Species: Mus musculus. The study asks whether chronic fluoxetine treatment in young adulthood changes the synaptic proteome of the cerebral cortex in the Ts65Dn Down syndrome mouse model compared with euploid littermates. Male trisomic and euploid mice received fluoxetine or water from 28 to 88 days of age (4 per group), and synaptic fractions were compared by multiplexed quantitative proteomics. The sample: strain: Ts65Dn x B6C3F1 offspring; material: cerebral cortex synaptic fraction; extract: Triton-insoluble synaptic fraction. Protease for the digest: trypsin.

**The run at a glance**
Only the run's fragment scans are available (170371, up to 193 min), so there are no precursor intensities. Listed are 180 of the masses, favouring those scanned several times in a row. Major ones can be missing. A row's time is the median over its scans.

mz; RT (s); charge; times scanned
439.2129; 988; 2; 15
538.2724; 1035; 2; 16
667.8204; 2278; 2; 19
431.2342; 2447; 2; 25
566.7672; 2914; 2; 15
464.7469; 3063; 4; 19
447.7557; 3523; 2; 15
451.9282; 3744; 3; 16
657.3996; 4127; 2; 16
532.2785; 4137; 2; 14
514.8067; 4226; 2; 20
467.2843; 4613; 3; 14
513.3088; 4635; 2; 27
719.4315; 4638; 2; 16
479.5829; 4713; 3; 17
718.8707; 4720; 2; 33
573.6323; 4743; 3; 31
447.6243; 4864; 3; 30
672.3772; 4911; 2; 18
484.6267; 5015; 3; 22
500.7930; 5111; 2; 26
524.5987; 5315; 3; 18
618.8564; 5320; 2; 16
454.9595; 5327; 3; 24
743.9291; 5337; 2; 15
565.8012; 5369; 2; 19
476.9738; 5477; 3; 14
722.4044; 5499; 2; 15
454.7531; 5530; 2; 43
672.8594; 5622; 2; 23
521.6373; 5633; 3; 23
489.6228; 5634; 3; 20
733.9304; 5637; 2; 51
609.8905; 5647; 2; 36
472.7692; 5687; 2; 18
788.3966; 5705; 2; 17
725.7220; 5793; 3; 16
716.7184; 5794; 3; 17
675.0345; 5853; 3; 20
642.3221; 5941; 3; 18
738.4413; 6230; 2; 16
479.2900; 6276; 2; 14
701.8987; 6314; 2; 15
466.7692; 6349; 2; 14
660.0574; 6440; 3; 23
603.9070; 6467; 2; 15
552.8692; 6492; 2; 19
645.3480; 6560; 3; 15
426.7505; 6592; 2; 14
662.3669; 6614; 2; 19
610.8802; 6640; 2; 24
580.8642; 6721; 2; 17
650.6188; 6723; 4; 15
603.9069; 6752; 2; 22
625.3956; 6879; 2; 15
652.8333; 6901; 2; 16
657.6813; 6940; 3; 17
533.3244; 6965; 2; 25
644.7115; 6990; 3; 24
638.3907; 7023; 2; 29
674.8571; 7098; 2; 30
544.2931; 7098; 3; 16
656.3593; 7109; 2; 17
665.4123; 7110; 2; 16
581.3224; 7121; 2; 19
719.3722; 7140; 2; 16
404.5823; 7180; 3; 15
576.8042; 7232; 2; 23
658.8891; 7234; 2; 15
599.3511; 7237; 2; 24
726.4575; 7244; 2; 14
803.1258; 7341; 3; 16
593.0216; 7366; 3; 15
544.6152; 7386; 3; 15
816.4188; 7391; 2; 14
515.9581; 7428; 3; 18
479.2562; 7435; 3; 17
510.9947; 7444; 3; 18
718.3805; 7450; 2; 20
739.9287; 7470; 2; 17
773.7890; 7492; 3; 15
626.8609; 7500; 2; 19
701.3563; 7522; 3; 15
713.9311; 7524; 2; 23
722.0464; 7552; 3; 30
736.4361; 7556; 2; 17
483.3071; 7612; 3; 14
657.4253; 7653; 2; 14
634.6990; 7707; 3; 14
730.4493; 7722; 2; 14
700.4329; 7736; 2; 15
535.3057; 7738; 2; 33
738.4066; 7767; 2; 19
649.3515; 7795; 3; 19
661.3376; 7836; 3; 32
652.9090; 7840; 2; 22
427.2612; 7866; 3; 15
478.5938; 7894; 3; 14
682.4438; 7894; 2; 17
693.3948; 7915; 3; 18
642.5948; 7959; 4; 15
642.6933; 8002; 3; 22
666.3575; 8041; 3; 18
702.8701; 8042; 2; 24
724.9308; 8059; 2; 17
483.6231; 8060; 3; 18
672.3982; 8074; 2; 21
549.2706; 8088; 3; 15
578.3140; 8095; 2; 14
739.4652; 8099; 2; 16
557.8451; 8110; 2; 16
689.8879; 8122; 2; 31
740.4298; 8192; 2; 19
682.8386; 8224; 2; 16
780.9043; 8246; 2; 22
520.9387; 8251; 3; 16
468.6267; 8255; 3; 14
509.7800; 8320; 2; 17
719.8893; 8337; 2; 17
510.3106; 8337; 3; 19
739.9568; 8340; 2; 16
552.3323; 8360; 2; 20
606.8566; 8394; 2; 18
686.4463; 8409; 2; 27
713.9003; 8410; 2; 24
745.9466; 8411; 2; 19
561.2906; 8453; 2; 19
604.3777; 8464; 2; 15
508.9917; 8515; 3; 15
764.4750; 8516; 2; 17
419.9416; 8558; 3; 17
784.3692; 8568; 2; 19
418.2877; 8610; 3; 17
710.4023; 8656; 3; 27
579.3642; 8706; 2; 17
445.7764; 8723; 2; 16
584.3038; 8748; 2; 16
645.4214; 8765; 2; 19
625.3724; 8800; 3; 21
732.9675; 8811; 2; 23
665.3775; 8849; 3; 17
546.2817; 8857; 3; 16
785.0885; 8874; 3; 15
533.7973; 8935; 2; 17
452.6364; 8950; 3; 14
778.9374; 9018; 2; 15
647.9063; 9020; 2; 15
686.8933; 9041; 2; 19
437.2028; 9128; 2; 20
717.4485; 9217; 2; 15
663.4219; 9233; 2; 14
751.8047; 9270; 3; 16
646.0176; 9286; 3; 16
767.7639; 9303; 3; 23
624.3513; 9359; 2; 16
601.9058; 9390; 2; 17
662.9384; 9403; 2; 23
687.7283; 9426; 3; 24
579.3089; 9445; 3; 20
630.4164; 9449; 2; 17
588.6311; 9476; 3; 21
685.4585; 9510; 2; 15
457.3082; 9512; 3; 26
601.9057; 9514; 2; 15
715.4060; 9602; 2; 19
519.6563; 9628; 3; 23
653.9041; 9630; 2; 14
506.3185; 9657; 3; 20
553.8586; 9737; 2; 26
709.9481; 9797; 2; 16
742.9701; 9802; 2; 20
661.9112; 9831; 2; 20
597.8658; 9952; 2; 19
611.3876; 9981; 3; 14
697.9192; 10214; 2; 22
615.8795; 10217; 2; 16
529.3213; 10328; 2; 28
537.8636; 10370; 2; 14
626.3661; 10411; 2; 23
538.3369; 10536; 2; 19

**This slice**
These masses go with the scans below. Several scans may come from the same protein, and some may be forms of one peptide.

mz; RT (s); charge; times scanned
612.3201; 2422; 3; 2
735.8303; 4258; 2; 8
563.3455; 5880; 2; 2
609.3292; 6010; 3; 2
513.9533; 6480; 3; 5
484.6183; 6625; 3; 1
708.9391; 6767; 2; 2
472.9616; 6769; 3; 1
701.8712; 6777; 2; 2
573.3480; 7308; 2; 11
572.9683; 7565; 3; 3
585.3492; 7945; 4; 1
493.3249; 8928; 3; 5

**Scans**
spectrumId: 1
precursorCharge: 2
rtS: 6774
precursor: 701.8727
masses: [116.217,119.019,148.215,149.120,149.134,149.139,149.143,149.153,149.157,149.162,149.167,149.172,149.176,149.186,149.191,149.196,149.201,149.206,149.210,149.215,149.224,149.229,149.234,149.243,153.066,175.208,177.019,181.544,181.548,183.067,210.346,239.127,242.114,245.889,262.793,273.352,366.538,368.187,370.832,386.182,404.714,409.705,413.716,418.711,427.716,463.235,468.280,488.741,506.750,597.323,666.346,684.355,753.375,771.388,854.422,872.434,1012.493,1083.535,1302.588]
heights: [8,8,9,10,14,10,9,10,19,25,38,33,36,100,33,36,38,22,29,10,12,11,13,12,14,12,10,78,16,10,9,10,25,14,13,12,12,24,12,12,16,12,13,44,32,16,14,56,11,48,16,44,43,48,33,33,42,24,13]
Interpretation: [TMTpro]-YESSTASALVA
Est. probability: 99%
Assignments: b1 at 468.28 | b2 at 597.32 | b3-H2O at 666.35 | b3 at 684.36 | b4-H2O at 753.38 | b4 at 771.39 | b5-H2O at 854.42 | b5 at 872.43 | b7-H2O at 1012.49 | b8-H2O at 1083.54

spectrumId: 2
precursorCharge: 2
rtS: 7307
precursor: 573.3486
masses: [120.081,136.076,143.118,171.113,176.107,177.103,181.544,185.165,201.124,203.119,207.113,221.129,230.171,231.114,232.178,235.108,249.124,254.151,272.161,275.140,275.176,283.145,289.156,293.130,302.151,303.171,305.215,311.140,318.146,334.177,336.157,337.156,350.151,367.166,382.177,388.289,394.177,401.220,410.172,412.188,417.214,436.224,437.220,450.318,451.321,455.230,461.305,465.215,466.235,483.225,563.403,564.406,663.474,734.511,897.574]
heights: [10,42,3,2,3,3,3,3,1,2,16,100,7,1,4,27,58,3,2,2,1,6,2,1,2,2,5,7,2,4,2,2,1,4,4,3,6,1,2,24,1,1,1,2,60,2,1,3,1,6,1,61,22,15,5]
Interpretation: TFYAVLK[TMTpro]
Est. probability: 98%
Assignments: immonium F at 120.08 | immonium Y at 136.08 | internal AV-CO at 143.12 | internal AV at 171.11 | internal YA-CO at 207.11 | a2 at 221.13 | b2-H2O at 231.11 | internal YA at 235.11 | b2 at 249.12 | internal FY-CO at 283.15 | intact tag at 305.22 | internal FY at 311.14 | internal YAV at 334.18 | internal FYA at 382.18 | b3-H2O at 394.18 | b3 at 412.19 | y1 at 451.32 | a4 at 455.23 | b4-H2O at 465.22 | b4 at 483.23 | y2 at 564.41 | y3 at 663.47 | y4 at 734.51 | y5 at 897.57

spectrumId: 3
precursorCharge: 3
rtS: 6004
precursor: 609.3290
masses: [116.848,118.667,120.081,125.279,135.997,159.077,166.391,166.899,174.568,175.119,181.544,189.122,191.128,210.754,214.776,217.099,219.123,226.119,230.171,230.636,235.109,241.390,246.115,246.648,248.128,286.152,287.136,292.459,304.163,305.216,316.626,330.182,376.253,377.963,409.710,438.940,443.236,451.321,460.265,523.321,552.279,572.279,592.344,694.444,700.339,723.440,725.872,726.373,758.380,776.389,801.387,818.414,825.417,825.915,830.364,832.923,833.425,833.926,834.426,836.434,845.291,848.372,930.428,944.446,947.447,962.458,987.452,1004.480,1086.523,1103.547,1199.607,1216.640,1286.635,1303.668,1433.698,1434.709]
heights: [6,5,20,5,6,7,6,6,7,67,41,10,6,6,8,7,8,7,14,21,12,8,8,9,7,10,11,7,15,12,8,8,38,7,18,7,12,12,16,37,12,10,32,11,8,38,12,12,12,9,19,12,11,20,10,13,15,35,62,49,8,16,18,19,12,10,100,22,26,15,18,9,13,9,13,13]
Interpretation: [TMTpro]-AFSLVGETQERER
Est. probability: 99%
Assignments: immonium F at 120.08 | y1 at 175.12 | internal FS-H2O at 217.10 | y3^2 at 230.64 | internal FS at 235.11 | y2-H2O at 286.15 | y2-NH3 at 287.14 | y2 at 304.16 | intact tag at 305.22 | b1 at 376.25 | y6^2 at 409.71 | y3-NH3 at 443.24 | y3 at 460.27 | b2 at 523.32 | y9^2 at 552.28 | y4-NH3 at 572.28 | b3-H2O at 592.34 | y5-NH3 at 700.34 | b4 at 723.44 | y12^2 at 725.87 | y12^2+i at 726.37 | y6-NH3 at 801.39 | y6 at 818.41 | y7-NH3 at 930.43 | y8-NH3 at 987.45 | y8 at 1004.48 | y9-NH3 at 1086.52 | y9 at 1103.55 | y10-NH3 at 1199.61 | y10 at 1216.64 | y11-NH3 at 1286.64 | y11 at 1303.67 | y12-NH3 at 1433.70 | y12-NH3+i at 1434.71

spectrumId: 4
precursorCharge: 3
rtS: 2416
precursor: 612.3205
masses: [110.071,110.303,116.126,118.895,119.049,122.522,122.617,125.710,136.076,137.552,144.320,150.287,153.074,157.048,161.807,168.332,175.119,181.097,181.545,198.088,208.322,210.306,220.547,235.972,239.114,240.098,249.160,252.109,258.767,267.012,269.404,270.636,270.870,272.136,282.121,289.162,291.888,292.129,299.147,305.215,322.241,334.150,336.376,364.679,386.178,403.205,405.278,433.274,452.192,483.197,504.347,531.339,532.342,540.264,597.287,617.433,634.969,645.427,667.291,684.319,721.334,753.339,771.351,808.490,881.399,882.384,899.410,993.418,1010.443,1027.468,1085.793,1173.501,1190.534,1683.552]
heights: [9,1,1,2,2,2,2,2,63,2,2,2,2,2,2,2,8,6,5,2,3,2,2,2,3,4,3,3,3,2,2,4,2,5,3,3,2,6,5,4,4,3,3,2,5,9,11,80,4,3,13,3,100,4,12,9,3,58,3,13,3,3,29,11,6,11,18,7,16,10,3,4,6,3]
Interpretation: [TMTpro]-QVLYQQSSGHNNR
Est. probability: 99%
Assignments: immonium H at 110.07 | immonium Y at 136.08 | y1 at 175.12 | internal HN at 252.11 | y4^2 at 270.64 | y2-NH3 at 272.14 | internal SGH at 282.12 | y2 at 289.16 | internal YQ at 292.13 | y5^2 at 299.15 | intact tag at 305.22 | y6-NH3^2 at 334.15 | y7^2 at 386.18 | y3 at 403.21 | a1 at 405.28 | b1 at 433.27 | a2 at 504.35 | b2 at 532.34 | y4 at 540.26 | y5 at 597.29 | a3 at 617.43 | b3 at 645.43 | y6-NH3 at 667.29 | y6 at 684.32 | y7-H2O at 753.34 | y7 at 771.35 | b4 at 808.49 | y8-H2O at 881.40 | y8-NH3 at 882.38 | y8 at 899.41 | y9-NH3 at 1010.44 | y9 at 1027.47 | y10-NH3 at 1173.50 | y10 at 1190.53

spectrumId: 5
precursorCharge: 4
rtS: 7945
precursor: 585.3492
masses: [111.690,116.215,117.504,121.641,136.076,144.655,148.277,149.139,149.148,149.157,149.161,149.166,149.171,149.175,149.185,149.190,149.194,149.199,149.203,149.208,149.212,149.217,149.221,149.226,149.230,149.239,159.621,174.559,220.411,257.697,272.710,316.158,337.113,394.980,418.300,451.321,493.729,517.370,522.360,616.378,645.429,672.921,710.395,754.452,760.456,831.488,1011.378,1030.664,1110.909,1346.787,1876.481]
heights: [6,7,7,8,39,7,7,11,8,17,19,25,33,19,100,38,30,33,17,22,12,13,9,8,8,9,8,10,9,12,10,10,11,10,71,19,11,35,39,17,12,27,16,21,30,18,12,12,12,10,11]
Interpretation: [TMTpro]-LVQDAYLSRPGQALAK[TMTpro]
Est. probability: 99%
Assignments: immonium Y at 136.08 | b1 at 418.30 | y1 at 451.32 | b2 at 517.37 | y2 at 522.36 | y9^2 at 616.38 | b3 at 645.43 | y10^2 at 672.92 | y11^2 at 754.45 | b4 at 760.46 | b5 at 831.49

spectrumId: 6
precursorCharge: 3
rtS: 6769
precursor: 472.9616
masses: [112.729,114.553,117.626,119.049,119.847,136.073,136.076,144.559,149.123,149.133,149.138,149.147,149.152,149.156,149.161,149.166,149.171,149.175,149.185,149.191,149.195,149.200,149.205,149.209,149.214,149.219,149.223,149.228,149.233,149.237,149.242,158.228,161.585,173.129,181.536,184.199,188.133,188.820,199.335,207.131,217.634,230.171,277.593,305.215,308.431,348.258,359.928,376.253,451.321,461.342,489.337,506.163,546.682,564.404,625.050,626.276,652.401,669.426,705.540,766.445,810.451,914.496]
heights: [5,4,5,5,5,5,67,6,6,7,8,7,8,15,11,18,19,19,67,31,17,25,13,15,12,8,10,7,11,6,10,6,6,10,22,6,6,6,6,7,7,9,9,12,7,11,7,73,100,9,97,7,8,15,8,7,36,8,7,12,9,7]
Interpretation: [TMTpro]-ALYNSIK[TMTpro]
Est. probability: 98%
Assignments: immonium Y at 136.08 | intact tag at 305.22 | a1 at 348.26 | b1 at 376.25 | y1 at 451.32 | a2 at 461.34 | b2 at 489.34 | y2 at 564.40 | b3 at 652.40 | b4 at 766.45

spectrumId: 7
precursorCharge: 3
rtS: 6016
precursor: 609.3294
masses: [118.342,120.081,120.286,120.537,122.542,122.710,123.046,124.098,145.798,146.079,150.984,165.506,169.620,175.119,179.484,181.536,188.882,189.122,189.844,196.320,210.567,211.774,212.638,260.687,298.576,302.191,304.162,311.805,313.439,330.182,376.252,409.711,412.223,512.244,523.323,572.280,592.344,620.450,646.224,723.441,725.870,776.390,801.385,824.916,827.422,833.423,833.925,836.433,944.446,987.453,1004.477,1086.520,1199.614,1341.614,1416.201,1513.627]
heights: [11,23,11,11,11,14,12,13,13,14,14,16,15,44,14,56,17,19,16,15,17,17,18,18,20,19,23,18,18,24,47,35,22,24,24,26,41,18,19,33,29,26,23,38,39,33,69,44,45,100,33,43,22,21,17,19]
Same precursor as scan 3 and at about the same time. Recurring here: that scan's b1, b2, b4, y1, y2, y6^2, y8 and y12^2.
Interpretation: [TMTpro]-AFSLVGETQERER
Est. probability: 99%
Assignments: immonium F at 120.08 | y1 at 175.12 | y2 at 304.16 | b1 at 376.25 | y6^2 at 409.71 | b2 at 523.32 | y4-NH3 at 572.28 | b3-H2O at 592.34 | b4 at 723.44 | y12^2 at 725.87 | y6-NH3 at 801.39 | y8-NH3 at 987.45 | y8 at 1004.48 | y9-NH3 at 1086.52 | y10-NH3 at 1199.61

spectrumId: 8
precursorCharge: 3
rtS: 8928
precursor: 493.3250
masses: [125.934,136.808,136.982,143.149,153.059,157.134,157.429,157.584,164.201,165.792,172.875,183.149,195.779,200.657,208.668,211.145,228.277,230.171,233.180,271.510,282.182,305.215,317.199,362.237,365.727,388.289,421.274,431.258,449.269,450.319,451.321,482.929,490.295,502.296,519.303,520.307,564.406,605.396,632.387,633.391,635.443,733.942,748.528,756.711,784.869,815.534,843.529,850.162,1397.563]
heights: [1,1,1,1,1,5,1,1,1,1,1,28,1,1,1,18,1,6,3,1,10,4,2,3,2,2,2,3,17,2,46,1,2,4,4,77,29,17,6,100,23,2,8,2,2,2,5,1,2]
Interpretation: [TMTpro]-GSALPLAIK[TMTpro]
Est. probability: 99%
Assignments: internal LP-CO at 183.15 | internal LP at 211.15 | internal ALP at 282.18 | intact tag at 305.22 | b1 at 362.24 | a2 at 421.27 | b2-H2O at 431.26 | b2 at 449.27 | y1 at 451.32 | b3-H2O at 502.30 | b3 at 520.31 | y2 at 564.41 | a4 at 605.40 | b4 at 633.39 | y3 at 635.44 | y4 at 748.53 | a6 at 815.53 | b6 at 843.53

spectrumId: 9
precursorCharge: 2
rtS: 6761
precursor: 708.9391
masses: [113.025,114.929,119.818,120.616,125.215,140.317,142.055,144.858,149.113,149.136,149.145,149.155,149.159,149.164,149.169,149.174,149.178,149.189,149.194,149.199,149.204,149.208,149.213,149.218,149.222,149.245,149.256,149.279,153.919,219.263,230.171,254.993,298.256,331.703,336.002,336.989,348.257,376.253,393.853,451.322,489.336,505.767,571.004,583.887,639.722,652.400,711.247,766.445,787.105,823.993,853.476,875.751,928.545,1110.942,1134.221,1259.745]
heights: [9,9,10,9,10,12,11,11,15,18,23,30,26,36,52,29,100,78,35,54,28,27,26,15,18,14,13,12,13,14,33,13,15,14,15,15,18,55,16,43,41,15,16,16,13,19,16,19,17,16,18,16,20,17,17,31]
The same neutral mass as scan 6, in a different charge state and at about the same time. Shared peaks include that scan's b1, b2, b3, b4 and y1.
Interpretation: [TMTpro]-ALYNSIK[TMTpro]
Est. probability: 99%
Assignments: a1 at 348.26 | b1 at 376.25 | y1 at 451.32 | b2 at 489.34 | b3 at 652.40 | b4 at 766.45 | b5 at 853.48 | y5 at 928.55

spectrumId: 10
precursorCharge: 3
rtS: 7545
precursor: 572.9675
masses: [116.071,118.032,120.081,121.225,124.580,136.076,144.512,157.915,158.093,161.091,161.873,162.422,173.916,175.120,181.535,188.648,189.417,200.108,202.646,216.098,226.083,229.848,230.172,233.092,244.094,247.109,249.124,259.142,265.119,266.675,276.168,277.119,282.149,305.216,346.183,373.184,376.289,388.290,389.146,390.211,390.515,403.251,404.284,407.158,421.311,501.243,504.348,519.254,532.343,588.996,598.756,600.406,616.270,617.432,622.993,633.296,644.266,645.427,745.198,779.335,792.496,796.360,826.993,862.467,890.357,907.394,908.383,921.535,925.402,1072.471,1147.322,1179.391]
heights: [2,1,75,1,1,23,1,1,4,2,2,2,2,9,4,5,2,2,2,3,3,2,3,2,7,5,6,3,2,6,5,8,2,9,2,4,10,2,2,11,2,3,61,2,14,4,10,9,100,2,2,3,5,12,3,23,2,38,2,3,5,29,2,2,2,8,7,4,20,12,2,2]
Interpretation: [TMTpro]-VQIFEYNENTR
Est. probability: 99%
Assignments: immonium F at 120.08 | immonium Y at 136.08 | y1-NH3 at 158.09 | y1 at 175.12 | internal NT at 216.10 | internal NE-H2O at 226.08 | internal NE at 244.09 | internal FE-CO at 249.12 | y2-NH3 at 259.14 | y2 at 276.17 | internal FE at 277.12 | intact tag at 305.22 | y3-NH3 at 373.18 | a1 at 376.29 | internal EYN-H2O at 389.15 | y3 at 390.21 | b1 at 404.28 | internal EYN at 407.16 | y4-H2O at 501.24 | a2 at 504.35 | y4 at 519.25 | b2 at 532.34 | y5-NH3 at 616.27 | a3 at 617.43 | y5 at 633.30 | b3 at 645.43 | y6-NH3 at 779.34 | b4 at 792.50 | y6 at 796.36 | y7-H2O at 907.39 | y7-NH3 at 908.38 | b5 at 921.54 | y7 at 925.40 | y8 at 1072.47

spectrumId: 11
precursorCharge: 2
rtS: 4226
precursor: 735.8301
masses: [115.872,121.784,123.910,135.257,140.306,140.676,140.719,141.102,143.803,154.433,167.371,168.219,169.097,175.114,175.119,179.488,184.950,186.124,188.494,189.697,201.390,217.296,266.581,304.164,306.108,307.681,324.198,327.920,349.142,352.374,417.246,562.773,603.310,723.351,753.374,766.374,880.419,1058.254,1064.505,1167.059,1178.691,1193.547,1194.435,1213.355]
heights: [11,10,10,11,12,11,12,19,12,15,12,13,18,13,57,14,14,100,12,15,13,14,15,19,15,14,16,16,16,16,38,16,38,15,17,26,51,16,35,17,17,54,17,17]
Interpretation: unassigned

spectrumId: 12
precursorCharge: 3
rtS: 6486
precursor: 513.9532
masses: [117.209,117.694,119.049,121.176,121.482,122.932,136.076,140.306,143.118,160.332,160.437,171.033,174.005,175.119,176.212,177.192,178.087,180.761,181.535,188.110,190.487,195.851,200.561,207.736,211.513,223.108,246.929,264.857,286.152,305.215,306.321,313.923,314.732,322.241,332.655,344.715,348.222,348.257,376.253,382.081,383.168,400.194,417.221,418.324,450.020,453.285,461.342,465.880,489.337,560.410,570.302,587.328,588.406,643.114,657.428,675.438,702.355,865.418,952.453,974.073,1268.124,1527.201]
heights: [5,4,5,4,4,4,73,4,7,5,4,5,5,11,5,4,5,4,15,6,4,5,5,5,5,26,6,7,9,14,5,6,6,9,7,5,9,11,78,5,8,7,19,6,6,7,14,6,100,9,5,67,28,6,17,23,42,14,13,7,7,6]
Interpretation: [TMTpro]-ALVSYDGLNQR
Est. probability: 99%
Assignments: immonium Y at 136.08 | y1 at 175.12 | y2-NH3 at 286.15 | intact tag at 305.22 | a1 at 348.26 | b1 at 376.25 | y3-NH3 at 400.19 | y3 at 417.22 | a2 at 461.34 | b2 at 489.34 | a3 at 560.41 | y5-NH3 at 570.30 | y5 at 587.33 | b3 at 588.41 | b4-H2O at 657.43 | b4 at 675.44 | y6 at 702.36 | y7 at 865.42 | y8 at 952.45

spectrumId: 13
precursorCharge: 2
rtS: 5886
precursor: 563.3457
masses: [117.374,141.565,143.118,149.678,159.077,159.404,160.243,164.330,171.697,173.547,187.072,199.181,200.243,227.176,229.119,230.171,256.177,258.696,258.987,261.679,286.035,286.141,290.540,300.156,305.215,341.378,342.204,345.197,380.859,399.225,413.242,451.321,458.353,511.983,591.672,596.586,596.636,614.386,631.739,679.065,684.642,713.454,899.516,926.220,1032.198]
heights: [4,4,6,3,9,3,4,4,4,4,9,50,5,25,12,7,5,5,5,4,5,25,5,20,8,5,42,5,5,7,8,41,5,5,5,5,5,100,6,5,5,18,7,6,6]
Interpretation: ILDAVYK[TMTpro]
Est. probability: 90%
Competing matches: LLDAVYK[TMTpro] 5%
Leucine and isoleucine cannot be told apart here.
Assignments (top candidate): internal DA-CO at 159.08 | internal DA at 187.07 | a2 at 199.18 | b2 at 227.18 | internal LD at 229.12 | internal DAV at 286.14 | internal LDA at 300.16 | intact tag at 305.22 | b3 at 342.20 | internal LDAV at 399.23 | b4 at 413.24 | y1 at 451.32 | y2 at 614.39 | y3 at 713.45 | y5 at 899.52

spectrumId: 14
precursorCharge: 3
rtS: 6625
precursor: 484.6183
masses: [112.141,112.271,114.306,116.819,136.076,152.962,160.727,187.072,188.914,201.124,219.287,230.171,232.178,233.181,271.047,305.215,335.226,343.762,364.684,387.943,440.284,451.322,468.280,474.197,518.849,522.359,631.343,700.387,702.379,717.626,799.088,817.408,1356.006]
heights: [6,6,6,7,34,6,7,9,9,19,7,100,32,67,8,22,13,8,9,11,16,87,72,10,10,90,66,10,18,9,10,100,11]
Interpretation: [TMTpro]-YYADIAK[TMTpro]
Est. probability: 99%
Assignments: immonium Y at 136.08 | internal AD at 187.07 | intact tag at 305.22 | a1 at 440.28 | y1 at 451.32 | b1 at 468.28 | y2 at 522.36 | b2 at 631.34 | b3 at 702.38 | b4 at 817.41

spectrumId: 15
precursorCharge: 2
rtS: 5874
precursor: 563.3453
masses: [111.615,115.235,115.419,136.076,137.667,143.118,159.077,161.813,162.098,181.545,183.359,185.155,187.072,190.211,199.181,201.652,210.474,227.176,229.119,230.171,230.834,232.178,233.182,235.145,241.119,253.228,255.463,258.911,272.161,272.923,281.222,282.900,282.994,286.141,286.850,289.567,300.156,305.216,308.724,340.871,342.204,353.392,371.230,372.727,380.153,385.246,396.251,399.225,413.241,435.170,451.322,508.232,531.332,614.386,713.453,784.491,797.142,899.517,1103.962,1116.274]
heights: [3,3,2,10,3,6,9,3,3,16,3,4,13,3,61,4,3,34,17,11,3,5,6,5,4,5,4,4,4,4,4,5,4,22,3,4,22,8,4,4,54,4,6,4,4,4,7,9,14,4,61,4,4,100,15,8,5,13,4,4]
The same precursor as scan 13 and at about the same time. Recurring here: scan 13's b2, b3, b4, y1, y2, y3 and y5.
Interpretation: ILDAVYK[TMTpro]
Est. probability: 90%
Competing matches: LLDAVYK[TMTpro] 5%
Leucine and isoleucine cannot be told apart here.
Assignments (top candidate): immonium Y at 136.08 | internal DA-CO at 159.08 | internal DA at 187.07 | a2 at 199.18 | b2 at 227.18 | internal LD at 229.12 | internal DAV at 286.14 | internal LDA at 300.16 | intact tag at 305.22 | b3 at 342.20 | a4 at 385.25 | internal LDAV at 399.23 | b4 at 413.24 | y1 at 451.32 | y2 at 614.39 | y3 at 713.45 | y4 at 784.49 | y5 at 899.52

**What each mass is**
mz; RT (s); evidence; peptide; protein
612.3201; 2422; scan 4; [TMTpro]-QVLYQQSSGHNNR; Epdr1
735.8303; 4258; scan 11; no label; -
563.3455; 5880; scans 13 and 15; ILDAVYK[TMTpro]; Plxna1 (or a close relative)
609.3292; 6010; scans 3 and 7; [TMTpro]-AFSLVGETQERER; Psd3
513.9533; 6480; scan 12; [TMTpro]-ALVSYDGLNQR; Epdr1
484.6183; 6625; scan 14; [TMTpro]-YYADIAK[TMTpro]; Plxna1 (or a close relative)
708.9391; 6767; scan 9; [TMTpro]-ALYNSIK[TMTpro]; Psd3
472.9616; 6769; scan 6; [TMTpro]-ALYNSIK[TMTpro]; Psd3
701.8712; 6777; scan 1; [TMTpro]-YESSTASALVA; Rps13
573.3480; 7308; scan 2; TFYAVLK[TMTpro]; Psd3
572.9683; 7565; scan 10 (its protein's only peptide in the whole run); [TMTpro]-VQIFEYNENTR; Seh1l (rests on one peptide)
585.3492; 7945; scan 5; [TMTpro]-LVQDAYLSRPGQALAK[TMTpro]; Plxna1
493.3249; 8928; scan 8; [TMTpro]-GSALPLAIK[TMTpro]; Plxna1 (or a close relative)

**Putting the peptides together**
- Scans 2, 3, 6, 7 and 9: 3 peptides of PH and SEC7 domain-containing protein 3 (Psd3, Q2PFD7). These scans cover residues 631-643, 715-721 and 803-809 of its 1037 residues.
- Scans 4 and 12: 2 peptides of Mammalian ependymin-related protein 1 (Epdr1, Q99M71). These scans cover residues 52-75 of its 224 residues.
- Scans 5, 8, 13, 14 and 15: 4 peptides of Plexin-A1 (Plxna1, P70206). These scans cover residues 309-324, 1533-1539, 1706-1714 and 1814-1820 of its 1894 residues. 3 of the peptides could also come from a close relative.